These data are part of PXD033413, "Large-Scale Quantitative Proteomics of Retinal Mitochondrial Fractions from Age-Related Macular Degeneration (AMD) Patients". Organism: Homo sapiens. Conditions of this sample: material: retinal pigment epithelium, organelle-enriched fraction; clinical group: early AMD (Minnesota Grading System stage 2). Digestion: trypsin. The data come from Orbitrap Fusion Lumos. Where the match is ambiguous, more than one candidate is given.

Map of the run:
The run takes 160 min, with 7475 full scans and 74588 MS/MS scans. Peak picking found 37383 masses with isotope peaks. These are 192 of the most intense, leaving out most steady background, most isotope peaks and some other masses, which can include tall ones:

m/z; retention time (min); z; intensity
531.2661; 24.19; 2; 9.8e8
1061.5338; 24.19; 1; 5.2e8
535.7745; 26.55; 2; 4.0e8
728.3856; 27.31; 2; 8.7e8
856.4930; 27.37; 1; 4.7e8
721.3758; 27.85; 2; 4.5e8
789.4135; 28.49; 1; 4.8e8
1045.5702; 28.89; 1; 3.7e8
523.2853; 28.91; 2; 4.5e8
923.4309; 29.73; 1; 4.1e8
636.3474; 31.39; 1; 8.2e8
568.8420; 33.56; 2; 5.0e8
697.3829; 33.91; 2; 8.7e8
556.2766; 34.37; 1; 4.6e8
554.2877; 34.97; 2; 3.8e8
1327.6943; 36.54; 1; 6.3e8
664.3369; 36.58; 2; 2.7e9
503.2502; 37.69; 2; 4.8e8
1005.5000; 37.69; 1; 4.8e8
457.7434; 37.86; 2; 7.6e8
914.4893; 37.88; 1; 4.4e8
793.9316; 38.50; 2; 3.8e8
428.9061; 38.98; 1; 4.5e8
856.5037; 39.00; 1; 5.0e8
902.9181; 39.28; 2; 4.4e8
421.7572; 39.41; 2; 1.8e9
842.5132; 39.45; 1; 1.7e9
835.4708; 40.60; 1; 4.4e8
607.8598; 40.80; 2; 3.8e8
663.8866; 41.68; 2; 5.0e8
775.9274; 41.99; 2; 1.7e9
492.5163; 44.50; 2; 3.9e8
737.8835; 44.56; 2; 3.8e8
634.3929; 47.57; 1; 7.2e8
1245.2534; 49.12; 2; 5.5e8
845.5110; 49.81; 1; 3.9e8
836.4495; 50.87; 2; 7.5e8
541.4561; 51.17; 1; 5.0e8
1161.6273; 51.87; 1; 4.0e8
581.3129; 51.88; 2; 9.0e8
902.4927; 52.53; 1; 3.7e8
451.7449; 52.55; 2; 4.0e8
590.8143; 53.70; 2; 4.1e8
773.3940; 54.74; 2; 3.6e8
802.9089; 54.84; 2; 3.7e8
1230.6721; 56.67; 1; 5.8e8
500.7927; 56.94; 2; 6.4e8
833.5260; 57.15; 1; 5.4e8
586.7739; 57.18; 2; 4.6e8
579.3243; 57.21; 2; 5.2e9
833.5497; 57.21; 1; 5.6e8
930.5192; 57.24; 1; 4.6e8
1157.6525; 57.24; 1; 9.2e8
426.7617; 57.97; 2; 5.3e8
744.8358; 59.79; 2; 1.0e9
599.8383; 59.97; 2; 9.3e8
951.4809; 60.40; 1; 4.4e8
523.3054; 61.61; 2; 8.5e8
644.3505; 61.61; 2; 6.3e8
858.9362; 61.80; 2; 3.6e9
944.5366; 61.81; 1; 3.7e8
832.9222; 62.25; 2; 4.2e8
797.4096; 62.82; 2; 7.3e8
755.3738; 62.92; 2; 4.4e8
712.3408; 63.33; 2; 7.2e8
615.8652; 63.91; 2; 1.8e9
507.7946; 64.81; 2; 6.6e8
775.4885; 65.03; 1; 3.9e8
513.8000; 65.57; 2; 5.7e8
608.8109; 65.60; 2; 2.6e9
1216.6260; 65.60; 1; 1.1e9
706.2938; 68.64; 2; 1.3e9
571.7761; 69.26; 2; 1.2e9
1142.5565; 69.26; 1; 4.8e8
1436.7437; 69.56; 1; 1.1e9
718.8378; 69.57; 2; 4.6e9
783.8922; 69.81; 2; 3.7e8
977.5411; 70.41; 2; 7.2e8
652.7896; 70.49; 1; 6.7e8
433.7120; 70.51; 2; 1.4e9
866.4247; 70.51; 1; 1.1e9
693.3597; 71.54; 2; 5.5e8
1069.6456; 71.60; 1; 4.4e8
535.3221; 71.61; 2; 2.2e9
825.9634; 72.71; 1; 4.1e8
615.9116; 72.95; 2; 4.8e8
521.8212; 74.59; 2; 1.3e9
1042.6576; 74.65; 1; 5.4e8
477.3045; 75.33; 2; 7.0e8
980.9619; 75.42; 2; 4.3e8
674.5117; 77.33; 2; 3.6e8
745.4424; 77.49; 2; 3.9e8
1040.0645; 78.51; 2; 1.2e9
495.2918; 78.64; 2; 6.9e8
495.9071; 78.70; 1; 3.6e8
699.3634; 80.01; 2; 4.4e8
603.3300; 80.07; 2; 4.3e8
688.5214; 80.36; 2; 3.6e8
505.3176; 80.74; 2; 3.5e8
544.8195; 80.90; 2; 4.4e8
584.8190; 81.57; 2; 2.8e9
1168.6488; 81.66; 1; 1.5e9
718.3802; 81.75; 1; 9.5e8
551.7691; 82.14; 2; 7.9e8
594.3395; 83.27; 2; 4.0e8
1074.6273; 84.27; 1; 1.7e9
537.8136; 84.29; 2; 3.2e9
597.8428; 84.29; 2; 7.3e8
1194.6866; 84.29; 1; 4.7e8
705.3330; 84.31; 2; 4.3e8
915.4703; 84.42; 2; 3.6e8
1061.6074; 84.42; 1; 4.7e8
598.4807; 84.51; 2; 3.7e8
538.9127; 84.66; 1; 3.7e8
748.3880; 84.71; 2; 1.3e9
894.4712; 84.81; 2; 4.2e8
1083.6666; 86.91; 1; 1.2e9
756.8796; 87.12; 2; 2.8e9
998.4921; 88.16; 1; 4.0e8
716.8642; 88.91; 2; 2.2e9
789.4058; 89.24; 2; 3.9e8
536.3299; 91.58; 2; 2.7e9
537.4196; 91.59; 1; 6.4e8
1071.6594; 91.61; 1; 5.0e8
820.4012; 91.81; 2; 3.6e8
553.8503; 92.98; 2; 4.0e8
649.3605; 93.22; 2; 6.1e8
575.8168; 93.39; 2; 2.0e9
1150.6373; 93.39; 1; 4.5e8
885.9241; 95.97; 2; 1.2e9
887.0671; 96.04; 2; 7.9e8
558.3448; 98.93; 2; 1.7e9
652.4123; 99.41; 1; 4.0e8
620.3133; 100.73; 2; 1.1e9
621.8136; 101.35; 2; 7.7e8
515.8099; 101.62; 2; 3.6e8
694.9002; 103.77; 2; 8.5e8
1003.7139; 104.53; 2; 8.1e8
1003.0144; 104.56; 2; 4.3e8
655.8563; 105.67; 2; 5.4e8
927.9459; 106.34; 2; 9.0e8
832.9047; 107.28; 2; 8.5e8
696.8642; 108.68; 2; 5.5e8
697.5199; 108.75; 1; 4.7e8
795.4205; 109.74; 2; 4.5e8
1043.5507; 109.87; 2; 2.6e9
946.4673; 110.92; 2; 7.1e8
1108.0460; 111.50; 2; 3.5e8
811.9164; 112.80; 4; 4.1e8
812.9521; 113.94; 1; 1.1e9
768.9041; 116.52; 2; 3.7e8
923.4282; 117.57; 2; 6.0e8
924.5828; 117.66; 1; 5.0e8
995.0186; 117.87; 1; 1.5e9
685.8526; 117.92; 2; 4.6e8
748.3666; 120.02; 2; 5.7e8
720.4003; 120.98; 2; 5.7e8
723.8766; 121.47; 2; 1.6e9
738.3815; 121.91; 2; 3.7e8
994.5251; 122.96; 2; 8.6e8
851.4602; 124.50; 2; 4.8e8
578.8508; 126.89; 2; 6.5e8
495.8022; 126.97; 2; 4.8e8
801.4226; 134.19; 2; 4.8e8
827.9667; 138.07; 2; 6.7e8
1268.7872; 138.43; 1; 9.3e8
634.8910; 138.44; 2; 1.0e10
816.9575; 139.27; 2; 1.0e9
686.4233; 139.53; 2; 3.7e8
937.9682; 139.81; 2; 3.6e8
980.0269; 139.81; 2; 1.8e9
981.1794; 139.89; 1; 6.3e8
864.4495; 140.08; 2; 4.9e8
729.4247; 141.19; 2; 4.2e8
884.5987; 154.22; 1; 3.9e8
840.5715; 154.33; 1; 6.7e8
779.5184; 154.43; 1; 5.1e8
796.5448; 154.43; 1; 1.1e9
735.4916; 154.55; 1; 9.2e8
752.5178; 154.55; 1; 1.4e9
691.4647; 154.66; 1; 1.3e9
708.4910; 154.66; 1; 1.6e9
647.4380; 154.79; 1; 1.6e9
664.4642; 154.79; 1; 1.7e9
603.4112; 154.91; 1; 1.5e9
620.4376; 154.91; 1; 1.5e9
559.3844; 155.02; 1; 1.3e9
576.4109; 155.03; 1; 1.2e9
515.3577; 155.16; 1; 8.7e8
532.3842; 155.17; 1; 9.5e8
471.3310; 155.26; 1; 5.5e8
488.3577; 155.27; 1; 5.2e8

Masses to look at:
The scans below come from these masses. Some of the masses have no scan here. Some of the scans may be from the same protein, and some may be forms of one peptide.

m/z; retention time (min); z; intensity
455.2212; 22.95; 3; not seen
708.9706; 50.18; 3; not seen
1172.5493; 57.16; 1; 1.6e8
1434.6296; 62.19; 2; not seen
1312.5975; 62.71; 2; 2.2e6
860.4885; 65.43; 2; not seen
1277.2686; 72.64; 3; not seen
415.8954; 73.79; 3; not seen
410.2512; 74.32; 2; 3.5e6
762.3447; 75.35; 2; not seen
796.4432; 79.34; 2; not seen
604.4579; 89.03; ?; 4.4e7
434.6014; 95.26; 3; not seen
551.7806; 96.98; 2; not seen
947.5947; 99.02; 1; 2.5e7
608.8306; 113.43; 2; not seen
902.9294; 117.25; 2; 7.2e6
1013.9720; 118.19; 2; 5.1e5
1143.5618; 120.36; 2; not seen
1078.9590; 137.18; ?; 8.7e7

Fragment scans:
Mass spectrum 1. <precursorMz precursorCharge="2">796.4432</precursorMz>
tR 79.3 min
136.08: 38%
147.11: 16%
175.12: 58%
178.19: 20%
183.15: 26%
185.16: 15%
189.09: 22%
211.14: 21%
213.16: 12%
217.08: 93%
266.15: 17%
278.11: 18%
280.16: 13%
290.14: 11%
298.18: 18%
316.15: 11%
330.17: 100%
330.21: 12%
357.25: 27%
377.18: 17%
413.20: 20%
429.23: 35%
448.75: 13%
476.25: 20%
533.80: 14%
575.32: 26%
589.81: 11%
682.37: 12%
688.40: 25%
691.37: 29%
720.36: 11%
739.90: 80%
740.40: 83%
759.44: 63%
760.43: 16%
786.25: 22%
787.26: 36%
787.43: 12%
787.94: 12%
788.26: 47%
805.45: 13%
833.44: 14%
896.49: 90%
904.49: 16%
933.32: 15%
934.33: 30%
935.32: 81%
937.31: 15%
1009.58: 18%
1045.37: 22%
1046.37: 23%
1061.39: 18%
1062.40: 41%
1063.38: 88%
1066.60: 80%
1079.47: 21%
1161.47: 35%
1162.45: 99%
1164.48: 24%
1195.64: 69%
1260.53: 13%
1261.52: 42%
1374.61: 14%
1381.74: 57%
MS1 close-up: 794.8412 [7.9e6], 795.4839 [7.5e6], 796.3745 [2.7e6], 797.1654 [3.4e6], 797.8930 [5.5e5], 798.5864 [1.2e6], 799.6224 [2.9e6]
Fragment ions: 175.12 -> y1 | 183.15 -> a2 | 211.14 -> b2 | 280.16 -> b3-H2O | 290.14 -> y2 | 298.18 -> b3 | 316.15 -> internal SVE | 377.18 -> y3 | 413.20 -> internal PSVE | 448.75 -> y8 2+ | 476.25 -> y4 | 533.80 -> y10 2+ | 575.32 -> y5 | 589.81 -> y11-NH3 2+ | 682.37 -> y13-H2O 2+ | 688.40 -> y6 | 691.37 -> y13 2+ | 739.90 -> y14 2+ | 740.40 -> y14 2+ iso1 | 759.44 -> y7 | 896.49 -> y8 | 904.49 -> b9 | 1009.58 -> y9 | 1066.60 -> y10 | 1195.64 -> y11 | 1381.74 -> y13
Assignment: LPSVEGLHAIVVSDR
Confidence: confident, 99%
Protein: Ragulator complex protein LAMTOR3 (LAMTOR3, Q9UHA4)

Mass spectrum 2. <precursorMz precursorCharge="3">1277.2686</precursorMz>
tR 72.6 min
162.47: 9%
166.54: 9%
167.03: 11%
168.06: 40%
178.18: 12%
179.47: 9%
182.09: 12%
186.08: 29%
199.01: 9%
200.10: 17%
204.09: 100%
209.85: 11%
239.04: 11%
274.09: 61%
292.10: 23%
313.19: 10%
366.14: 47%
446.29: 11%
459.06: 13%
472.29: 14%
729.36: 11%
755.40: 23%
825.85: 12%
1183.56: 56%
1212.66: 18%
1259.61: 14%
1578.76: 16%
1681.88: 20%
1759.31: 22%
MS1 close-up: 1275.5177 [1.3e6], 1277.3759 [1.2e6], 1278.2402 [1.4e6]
Fragment ions: 182.09 -> b2-H2O | 200.10 -> b2 | 313.19 -> b3 | 472.29 -> y4 | 755.40 -> y7 | 1183.56 -> y11 | 1578.76 -> y15 | 1759.31 -> y33 2+
Assignment: QAIPESEAEDQEREPPSATVSPGQIPESDPADLSPR
Confidence: possible, 60%
Other contenders: another sequence or form (possible, 40%)
Protein: Protein MTSS 1 (MTSS1, O43312), if the peptide is right

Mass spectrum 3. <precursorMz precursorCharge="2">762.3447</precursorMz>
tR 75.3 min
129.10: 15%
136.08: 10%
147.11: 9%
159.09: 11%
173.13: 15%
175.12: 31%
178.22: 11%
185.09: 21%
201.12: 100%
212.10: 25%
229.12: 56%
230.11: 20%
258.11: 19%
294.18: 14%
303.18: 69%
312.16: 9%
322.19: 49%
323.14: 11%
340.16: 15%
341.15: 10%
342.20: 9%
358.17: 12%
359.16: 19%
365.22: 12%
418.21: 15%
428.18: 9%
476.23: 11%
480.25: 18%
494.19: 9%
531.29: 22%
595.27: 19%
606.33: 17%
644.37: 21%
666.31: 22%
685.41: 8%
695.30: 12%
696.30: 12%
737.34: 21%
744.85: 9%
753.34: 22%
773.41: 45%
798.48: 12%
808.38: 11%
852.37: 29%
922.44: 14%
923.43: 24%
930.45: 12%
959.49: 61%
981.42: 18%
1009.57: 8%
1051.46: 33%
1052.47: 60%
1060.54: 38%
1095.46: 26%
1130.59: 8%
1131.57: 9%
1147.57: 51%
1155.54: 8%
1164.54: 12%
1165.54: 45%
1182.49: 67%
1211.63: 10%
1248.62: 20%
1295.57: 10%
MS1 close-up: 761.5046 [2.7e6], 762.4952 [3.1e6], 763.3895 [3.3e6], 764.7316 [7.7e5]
Fragment ions: 129.10 -> y1-H2O | 147.11 -> y1 | 201.12 -> a2 | 229.12 -> b2 | 258.11 -> internal DAA | 294.18 -> y2 | 342.20 -> b3 | 365.22 -> y3 | 480.25 -> y4 | 595.27 -> y5 | 666.31 -> y6 | 737.34 -> y7 | 753.34 -> p-H2O 2+ | 852.37 -> y8 | 981.42 -> y9 | 1095.46 -> y10 | 1182.49 -> y11 | 1295.57 -> y12
Assignment: DLLSNEDAADDAFK
Confidence: confident, 99%
Protein: Sodium-dependent neutral amino acid transporter B(0)AT2 (SLC6A15, Q9H2J7)
Probable co-eluting peptide: SSTTSTWELLDQR [z=2] - 175.12 -> y1 | 303.18 -> y2 | 418.21 -> y3 | 531.29 -> y4 | 644.37 -> y5 | 773.41 -> y6 | 959.49 -> y7 | 1060.54 -> y8 | 1147.57 -> y9 | 1248.62 -> y10

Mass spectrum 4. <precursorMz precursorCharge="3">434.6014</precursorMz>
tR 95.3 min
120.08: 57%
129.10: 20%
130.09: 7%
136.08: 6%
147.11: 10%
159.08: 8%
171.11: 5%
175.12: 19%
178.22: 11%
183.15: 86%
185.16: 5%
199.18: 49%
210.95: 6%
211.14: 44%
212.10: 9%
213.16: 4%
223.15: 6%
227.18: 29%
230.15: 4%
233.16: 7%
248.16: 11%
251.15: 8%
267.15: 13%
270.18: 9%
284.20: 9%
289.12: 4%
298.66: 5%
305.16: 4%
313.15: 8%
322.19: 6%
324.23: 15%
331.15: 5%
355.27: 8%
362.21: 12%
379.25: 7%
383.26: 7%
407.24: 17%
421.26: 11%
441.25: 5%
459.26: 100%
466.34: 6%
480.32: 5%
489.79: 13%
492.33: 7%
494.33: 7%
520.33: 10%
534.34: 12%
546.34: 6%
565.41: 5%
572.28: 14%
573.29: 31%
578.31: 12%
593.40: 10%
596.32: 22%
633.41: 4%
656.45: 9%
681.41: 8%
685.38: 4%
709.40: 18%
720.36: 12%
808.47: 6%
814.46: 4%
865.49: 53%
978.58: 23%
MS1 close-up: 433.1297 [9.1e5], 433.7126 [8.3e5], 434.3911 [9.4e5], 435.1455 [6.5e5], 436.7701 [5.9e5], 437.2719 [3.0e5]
Fragment ions: 129.10 -> y1-H2O | 130.09 -> y1-NH3 | 147.11 -> y1 | 171.11 -> internal LG | 183.15 -> a2 | 185.16 -> internal VL-CO | 199.18 -> internal LL-CO | 211.14 -> b2 | 212.10 -> internal PN | 213.16 -> internal VL | 223.15 -> internal LH-CO | 227.18 -> internal LL | 230.15 -> y2-H2O | 248.16 -> y2 | 251.15 -> internal LH | 270.18 -> internal LGV | 284.20 -> internal LLG | 298.66 -> y5 2+ | 313.15 -> internal PNT | 324.23 -> b3 | 362.21 -> y3 | 383.26 -> internal LLGV | 407.24 -> internal GVLH | 441.25 -> y4-H2O | 459.26 -> y4 | 466.34 -> a5 | 489.79 -> y9 2+ | 494.33 -> b5 | 546.34 -> y10 2+ | 565.41 -> a6 | 578.31 -> y5-H2O | 593.40 -> b6 | 596.32 -> y5 | 709.40 -> y6 | 808.47 -> y7 | 865.49 -> y8 | 978.58 -> y9
Assignment: PLLLGVLHPNTK
Confidence: confident, 99%
Protein: Adipocyte plasma membrane-associated protein (APMAP, Q9HDC9)

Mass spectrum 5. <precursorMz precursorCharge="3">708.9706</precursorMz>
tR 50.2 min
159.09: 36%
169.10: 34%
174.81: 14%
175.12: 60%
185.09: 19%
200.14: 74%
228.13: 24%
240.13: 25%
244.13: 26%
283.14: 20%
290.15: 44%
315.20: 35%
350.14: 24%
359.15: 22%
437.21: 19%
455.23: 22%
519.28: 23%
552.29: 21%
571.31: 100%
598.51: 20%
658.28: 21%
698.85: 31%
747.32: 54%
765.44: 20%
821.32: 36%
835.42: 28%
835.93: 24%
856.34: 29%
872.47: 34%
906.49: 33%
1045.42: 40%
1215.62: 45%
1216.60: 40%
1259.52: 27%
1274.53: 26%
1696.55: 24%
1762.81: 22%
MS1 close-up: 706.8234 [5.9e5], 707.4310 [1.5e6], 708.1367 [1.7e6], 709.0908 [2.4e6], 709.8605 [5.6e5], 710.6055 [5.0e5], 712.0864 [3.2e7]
Fragment ions: 159.09 -> immonium W | 175.12 -> y1 | 200.14 -> a2 | 228.13 -> b2 | 290.15 -> y2 | 350.14 -> internal PHD | 747.32 -> y13 2+ | 821.32 -> y7 | 856.34 -> y15 2+ | 1045.42 -> y9 | 1259.52 -> y11
Assignment: NLWSMPHDVSHTEADDDR
Confidence: probable, 90%
Protein: Melanoregulin (MREG, Q8N565)

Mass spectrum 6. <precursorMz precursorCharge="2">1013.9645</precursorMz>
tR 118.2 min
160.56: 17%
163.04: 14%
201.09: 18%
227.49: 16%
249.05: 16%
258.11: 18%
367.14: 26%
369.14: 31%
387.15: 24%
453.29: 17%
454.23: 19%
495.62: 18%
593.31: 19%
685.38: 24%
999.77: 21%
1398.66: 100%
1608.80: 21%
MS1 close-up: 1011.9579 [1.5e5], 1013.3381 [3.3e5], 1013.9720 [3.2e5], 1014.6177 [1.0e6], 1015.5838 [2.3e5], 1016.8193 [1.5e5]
Fragment ions: 201.09 -> internal AE | 258.11 -> b3 | 369.14 -> b4-H2O | 387.15 -> b4 | 685.38 -> y5 | 1398.66 -> y11
Assignment: EGAEIEPWEDADYLVYK
Confidence: probable, 90%
Protein: USP6 N-terminal-like protein (USP6NL, Q92738)

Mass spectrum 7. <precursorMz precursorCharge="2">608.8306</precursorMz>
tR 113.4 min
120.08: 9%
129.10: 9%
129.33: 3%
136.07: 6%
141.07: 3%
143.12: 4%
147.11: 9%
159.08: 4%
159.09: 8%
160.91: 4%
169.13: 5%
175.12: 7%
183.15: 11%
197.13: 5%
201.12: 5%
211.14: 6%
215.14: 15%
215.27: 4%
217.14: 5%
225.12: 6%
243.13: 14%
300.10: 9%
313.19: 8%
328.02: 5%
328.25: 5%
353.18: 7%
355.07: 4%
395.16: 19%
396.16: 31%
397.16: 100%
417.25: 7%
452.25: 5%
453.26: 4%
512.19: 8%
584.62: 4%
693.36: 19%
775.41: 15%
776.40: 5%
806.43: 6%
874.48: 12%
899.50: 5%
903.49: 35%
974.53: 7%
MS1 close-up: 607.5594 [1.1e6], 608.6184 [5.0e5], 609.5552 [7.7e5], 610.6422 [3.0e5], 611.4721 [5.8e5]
Fragment ions: 120.08 -> immonium F | 175.12 -> y1 | 215.14 -> a2 | 225.12 -> b2-H2O | 243.13 -> b2 | 417.25 -> y3 | 452.25 -> y7 2+ | 693.36 -> y5 | 806.43 -> y6 | 903.49 -> y7 | 974.53 -> y8
Assignment: ELAPLFEELR
Confidence: confident, 99%
Protein: Ragulator complex protein LAMTOR3 (LAMTOR3, Q9UHA4)

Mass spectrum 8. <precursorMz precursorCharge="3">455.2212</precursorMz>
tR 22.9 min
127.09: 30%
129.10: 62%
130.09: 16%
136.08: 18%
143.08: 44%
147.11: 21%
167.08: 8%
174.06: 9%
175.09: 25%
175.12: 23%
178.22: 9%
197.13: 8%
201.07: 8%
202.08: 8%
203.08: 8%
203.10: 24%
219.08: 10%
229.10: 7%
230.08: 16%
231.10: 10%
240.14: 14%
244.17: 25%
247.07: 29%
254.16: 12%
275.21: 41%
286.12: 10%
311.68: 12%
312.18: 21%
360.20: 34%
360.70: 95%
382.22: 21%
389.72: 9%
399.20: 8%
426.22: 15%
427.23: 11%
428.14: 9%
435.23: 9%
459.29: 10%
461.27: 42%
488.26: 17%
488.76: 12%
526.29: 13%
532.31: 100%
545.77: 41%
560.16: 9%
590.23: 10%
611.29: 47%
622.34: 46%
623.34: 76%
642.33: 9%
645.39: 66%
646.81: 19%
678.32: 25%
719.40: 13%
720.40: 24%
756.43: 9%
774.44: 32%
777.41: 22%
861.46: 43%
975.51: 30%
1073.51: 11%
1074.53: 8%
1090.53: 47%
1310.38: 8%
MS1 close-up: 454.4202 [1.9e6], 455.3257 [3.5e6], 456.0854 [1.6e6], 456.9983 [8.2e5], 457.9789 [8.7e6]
Fragment ions: 129.10 -> y1-H2O | 130.09 -> y1-NH3 | 143.08 -> b2 | 147.11 -> y1 | 175.09 -> internal AM-CO | 202.08 -> internal NS | 203.08 -> internal AM | 219.08 -> internal MD-CO | 230.08 -> internal DN | 247.07 -> internal MD | 275.21 -> y2 | 461.27 -> y4 | 488.26 -> y9 2+ | 532.31 -> y5 | 545.77 -> y10 2+ | 590.23 -> b6 | 611.29 -> y11 2+ | 645.39 -> y6 | 646.81 -> y12 2+ | 756.43 -> y7-H2O | 774.44 -> y7 | 861.46 -> y8 | 975.51 -> y9 | 1073.51 -> y10-NH3 | 1090.53 -> y10
Assignment: AAMDNSEIAGEKK
Confidence: confident, 99%
Protein: MICOS complex subunit MIC60 (IMMT, Q16891)

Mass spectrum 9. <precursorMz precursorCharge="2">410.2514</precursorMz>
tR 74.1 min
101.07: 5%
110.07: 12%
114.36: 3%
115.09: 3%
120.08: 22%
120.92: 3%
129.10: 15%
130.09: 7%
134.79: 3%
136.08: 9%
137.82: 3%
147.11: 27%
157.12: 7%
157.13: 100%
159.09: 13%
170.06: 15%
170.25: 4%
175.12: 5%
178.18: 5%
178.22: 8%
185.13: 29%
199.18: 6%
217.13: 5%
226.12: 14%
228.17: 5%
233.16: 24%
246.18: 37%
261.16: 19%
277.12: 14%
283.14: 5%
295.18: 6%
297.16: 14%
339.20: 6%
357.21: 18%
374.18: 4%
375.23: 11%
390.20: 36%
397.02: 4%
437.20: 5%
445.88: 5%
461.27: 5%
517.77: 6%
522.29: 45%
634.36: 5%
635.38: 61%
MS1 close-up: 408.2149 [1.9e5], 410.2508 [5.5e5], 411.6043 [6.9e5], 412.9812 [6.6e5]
Fragment ions: 120.08 -> immonium F | 129.10 -> y1-H2O | 130.09 -> y1-NH3 | 147.11 -> y1 | 157.13 -> a2 | 185.13 -> b2 | 228.17 -> y2-H2O | 233.16 -> internal LF-CO | 246.18 -> y2 | 261.16 -> internal LF | 277.12 -> internal FE | 357.21 -> y3-H2O | 375.23 -> y3 | 390.20 -> internal LFE | 522.29 -> y4 | 635.38 -> y5
Assignment: ALLFEVK
Confidence: confident, 99%
Protein: Nucleoside diphosphate phosphatase ENTPD5 (ENTPD5, O75356)

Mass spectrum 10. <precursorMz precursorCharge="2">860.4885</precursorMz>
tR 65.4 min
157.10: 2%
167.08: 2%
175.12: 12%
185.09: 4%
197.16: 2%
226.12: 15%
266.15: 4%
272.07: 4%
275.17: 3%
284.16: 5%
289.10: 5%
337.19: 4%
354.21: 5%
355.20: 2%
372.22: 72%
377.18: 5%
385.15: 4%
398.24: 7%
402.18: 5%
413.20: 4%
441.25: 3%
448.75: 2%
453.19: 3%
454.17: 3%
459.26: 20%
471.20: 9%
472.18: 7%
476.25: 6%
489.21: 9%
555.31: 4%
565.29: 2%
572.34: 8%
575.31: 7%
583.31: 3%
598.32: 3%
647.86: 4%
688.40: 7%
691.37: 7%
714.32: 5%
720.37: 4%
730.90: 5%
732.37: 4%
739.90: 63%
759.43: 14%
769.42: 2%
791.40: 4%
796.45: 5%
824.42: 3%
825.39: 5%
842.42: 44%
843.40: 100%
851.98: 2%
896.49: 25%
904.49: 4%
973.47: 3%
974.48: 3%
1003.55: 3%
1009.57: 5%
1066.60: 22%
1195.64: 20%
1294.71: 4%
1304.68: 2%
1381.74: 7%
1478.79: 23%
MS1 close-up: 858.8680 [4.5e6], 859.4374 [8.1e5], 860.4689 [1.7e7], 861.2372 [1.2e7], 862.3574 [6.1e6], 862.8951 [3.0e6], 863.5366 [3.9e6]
Compared with scan 1, this peptide measures about 128.09 Da heavier. Shared peaks include that scan's y8, y8 2+, y9, y10, y11, y13, y13 2+ and y14 2+.
Fragment ions: 175.12 -> y1 | 266.15 -> internal PSV-H2O | 284.16 -> internal PSV | 377.18 -> y3 | 413.20 -> internal PSVE | 448.75 -> y8 2+ | 476.25 -> y4 | 575.31 -> y5 | 583.31 -> internal PSVEGL | 598.32 -> y11 2+ | 647.86 -> y12 2+ | 688.40 -> y6 | 691.37 -> y13 2+ | 730.90 -> y14-H2O 2+ | 739.90 -> y14 2+ | 759.43 -> y7 | 851.98 -> p-NH3 2+ | 896.49 -> y8 | 1009.57 -> y9 | 1066.60 -> y10 | 1195.64 -> y11 | 1294.71 -> y12 | 1381.74 -> y13 | 1478.79 -> y14
Assignment: KLPSVEGLHAIVVSDR
Confidence: confident, 99%
Protein: Ragulator complex protein LAMTOR3 (LAMTOR3, Q9UHA4)

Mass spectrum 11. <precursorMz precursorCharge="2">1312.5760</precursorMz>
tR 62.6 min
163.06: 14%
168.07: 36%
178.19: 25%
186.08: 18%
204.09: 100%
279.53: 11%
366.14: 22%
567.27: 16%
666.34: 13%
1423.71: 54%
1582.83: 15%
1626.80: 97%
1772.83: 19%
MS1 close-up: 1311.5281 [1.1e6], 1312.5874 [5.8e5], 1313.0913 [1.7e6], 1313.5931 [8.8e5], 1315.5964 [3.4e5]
Fragment ions: no assignments
Assignment: none found

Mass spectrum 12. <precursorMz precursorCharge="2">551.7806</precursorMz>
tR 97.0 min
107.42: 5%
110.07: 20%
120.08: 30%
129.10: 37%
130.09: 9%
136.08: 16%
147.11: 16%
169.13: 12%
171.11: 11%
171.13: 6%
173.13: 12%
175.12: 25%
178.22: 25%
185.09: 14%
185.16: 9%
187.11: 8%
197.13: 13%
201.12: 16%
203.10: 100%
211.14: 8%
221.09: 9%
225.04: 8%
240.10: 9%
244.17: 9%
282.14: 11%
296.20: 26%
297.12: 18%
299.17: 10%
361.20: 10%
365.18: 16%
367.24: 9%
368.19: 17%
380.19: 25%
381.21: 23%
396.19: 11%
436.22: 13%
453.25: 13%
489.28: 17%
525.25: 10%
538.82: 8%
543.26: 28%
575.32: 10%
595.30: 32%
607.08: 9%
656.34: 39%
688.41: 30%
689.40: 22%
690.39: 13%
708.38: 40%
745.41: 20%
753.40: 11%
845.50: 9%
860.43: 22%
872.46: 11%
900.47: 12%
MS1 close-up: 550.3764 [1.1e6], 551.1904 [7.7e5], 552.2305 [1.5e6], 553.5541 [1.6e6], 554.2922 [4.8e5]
Fragment ions: 110.07 -> immonium H | 120.08 -> immonium F | 136.08 -> immonium Y | 185.09 -> y2-H2O | 203.10 -> y2 | 368.19 -> b6-H2O 2+ | 380.19 -> b3 | 525.25 -> b4-H2O | 543.26 -> b4 | 656.34 -> b5 | 753.40 -> b6 | 860.43 -> y7 | 872.46 -> a7 | 900.47 -> b7
Assignment: ELHYLPFPS
Confidence: confident, 99%
Protein: Melanoregulin (MREG, Q8N565)

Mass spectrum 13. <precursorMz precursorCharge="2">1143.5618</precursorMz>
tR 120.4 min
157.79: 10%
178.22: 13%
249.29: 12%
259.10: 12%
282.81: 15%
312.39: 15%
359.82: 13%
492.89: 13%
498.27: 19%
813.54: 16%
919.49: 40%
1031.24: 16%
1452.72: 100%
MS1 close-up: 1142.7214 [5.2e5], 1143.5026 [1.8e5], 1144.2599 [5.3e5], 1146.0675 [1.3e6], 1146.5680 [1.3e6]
Fragment ions: 498.27 -> y4 | 919.49 -> y8 | 1452.72 -> y13
Assignment: FGSSVAGDIPTGFMPPQVPEPR
Confidence: possible, 60%
Other contenders: another sequence or form (possible, 40%)
Protein: Sulfate anion transporter 1 (SLC26A1, Q9H2B4), if the peptide is right

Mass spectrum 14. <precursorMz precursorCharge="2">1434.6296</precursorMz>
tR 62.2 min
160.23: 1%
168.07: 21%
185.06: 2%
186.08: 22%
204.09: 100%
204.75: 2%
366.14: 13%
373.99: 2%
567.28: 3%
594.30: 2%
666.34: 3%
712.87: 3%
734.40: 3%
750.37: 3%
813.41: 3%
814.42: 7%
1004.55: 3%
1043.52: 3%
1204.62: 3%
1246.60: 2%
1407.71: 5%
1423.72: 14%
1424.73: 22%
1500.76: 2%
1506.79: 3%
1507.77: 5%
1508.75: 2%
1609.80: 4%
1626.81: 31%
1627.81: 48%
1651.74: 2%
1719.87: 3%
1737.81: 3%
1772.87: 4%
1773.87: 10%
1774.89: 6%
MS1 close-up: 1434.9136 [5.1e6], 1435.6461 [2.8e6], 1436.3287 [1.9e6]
Fragment ions: 168.07 -> HexNAc-2H2O | 186.08 -> HexNAc-H2O | 204.09 -> HexNAc | 366.14 -> HexHexNAc | 567.28 -> y5 | 594.30 -> b7-NH3 | 666.34 -> y6 | 813.41 -> y7 | 1043.52 -> b11 | 1423.72 -> Y0 | 1424.73 -> Y0 iso1 | 1626.81 -> Y1 | 1627.81 -> Y1 iso1 | 1772.87 -> Y1+Fuc
Assignment: AGPN[+1444.5339]GTLFVADAYK
Confidence: probable, 90%
Protein: Adipocyte plasma membrane-associated protein (APMAP, Q9HDC9)

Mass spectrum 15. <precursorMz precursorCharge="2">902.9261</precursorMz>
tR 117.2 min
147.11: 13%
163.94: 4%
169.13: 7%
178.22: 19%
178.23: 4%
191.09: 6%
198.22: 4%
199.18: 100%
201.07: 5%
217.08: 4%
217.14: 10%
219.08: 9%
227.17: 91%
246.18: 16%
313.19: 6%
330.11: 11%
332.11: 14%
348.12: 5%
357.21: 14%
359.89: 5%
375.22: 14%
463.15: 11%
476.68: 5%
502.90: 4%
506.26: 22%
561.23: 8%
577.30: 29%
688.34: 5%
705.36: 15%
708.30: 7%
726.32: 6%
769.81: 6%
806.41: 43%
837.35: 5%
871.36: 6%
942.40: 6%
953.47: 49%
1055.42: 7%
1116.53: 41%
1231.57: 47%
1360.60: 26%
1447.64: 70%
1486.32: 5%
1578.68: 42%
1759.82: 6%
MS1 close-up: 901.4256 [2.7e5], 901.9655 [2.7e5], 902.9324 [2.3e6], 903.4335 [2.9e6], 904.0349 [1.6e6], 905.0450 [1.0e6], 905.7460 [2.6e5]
Fragment ions: 147.11 -> y1 | 191.09 -> internal MS-CO | 199.18 -> a2 | 201.07 -> internal MS-H2O | 217.08 -> internal SE | 219.08 -> internal MS | 227.17 -> b2 | 246.18 -> y2 | 330.11 -> internal MSE-H2O | 332.11 -> internal SED | 348.12 -> internal MSE | 357.21 -> y3-H2O | 375.22 -> y3 | 463.15 -> internal MSED | 506.26 -> y4 | 577.30 -> y5 | 688.34 -> y6-NH3 | 705.36 -> y6 | 806.41 -> y7 | 953.47 -> y8 | 1116.53 -> y9 | 1231.57 -> y10 | 1360.60 -> y11 | 1447.64 -> y12 | 1578.68 -> y13
Assignment: LLMSEDYFTQAMEVK
Confidence: confident, 99%
Protein: Leucine-rich PPR motif-containing protein, mitochondrial (LRPPRC, P42704)

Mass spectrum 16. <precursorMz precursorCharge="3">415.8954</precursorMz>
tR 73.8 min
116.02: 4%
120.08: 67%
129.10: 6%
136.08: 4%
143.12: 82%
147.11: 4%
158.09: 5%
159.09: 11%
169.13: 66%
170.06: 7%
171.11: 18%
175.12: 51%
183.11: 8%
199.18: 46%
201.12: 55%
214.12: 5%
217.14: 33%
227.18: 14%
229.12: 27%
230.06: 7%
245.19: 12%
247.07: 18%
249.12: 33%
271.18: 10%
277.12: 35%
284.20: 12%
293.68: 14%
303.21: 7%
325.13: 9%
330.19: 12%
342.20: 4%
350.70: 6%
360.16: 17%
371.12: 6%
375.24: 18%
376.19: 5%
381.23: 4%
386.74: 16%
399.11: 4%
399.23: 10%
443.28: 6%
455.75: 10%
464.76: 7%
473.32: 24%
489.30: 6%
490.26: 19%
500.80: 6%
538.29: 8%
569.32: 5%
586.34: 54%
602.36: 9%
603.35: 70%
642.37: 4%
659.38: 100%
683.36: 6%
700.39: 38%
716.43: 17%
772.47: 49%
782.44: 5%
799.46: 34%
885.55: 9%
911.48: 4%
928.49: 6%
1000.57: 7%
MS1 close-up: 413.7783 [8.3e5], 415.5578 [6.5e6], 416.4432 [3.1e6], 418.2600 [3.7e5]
Fragment ions: 120.08 -> immonium F | 143.12 -> a2 | 158.09 -> y1-NH3 | 159.09 -> immonium W | 171.11 -> b2 | 175.12 -> y1 | 293.68 -> y4 2+ | 303.21 -> y2 | 350.70 -> y5 2+ | 376.19 -> internal FEV | 455.75 -> y7-H2O 2+ | 464.76 -> y7 2+ | 489.30 -> y3 | 538.29 -> y8 2+ | 569.32 -> y4-NH3 | 586.34 -> y4 | 683.36 -> y5-NH3 | 700.39 -> y5 | 782.44 -> y6-NH3 | 799.46 -> y6 | 911.48 -> y7-NH3 | 928.49 -> y7
Assignment: GLFEVNPWKR
Confidence: confident, 99%
Protein: Adipocyte plasma membrane-associated protein (APMAP, Q9HDC9)
Probable co-eluting peptide: LMDLLGEGLKR [z=3] - 360.16 -> b3 | 473.32 -> y4 | 602.36 -> y5 | 659.38 -> y6 | 772.47 -> y7 | 885.55 -> y8 | 1000.57 -> y9

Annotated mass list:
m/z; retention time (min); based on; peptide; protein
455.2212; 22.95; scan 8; AAMDNSEIAGEKK; IMMT
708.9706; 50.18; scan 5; NLWSMPHDVSHTEADDDR; MREG
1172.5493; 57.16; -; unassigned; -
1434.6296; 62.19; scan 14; AGPN[+1444.5339]GTLFVADAYK; APMAP
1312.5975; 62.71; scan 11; unassigned; -
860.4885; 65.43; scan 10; KLPSVEGLHAIVVSDR; LAMTOR3
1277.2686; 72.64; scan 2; QAIPESEAEDQEREPPSATVSPGQIPESDPADLSPR (uncertain); MTSS1, if the peptide is right
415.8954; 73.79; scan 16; GLFEVNPWKR; APMAP
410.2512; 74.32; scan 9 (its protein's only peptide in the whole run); ALLFEVK; ENTPD5 (rests on one peptide)
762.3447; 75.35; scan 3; DLLSNEDAADDAFK; SLC6A15
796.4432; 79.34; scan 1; LPSVEGLHAIVVSDR; LAMTOR3
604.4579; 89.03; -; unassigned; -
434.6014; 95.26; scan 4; PLLLGVLHPNTK; APMAP
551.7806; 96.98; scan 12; ELHYLPFPS; MREG
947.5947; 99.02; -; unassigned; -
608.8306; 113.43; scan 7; ELAPLFEELR; LAMTOR3
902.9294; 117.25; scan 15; LLMSEDYFTQAMEVK; LRPPRC
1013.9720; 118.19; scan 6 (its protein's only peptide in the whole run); EGAEIEPWEDADYLVYK; USP6NL (rests on one peptide)
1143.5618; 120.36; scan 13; FGSSVAGDIPTGFMPPQVPEPR (uncertain); SLC26A1, if the peptide is right
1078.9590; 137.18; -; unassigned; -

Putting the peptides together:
- Scans 1, 7 and 10: 3 peptides of Ragulator complex protein LAMTOR3 (LAMTOR3, Q9UHA4). These scans cover residues 12-27 and 109-118 of its 124 residues.
- Scans 4, 14 and 16: 3 peptides of Adipocyte plasma membrane-associated protein (APMAP, Q9HDC9). These scans cover residues 76-87 and 157-180 of its 416 residues.
- Scans 5 and 12: 2 peptides of Melanoregulin (MREG, Q8N565). These scans cover residues 51-68 and 205-213 of its 214 residues.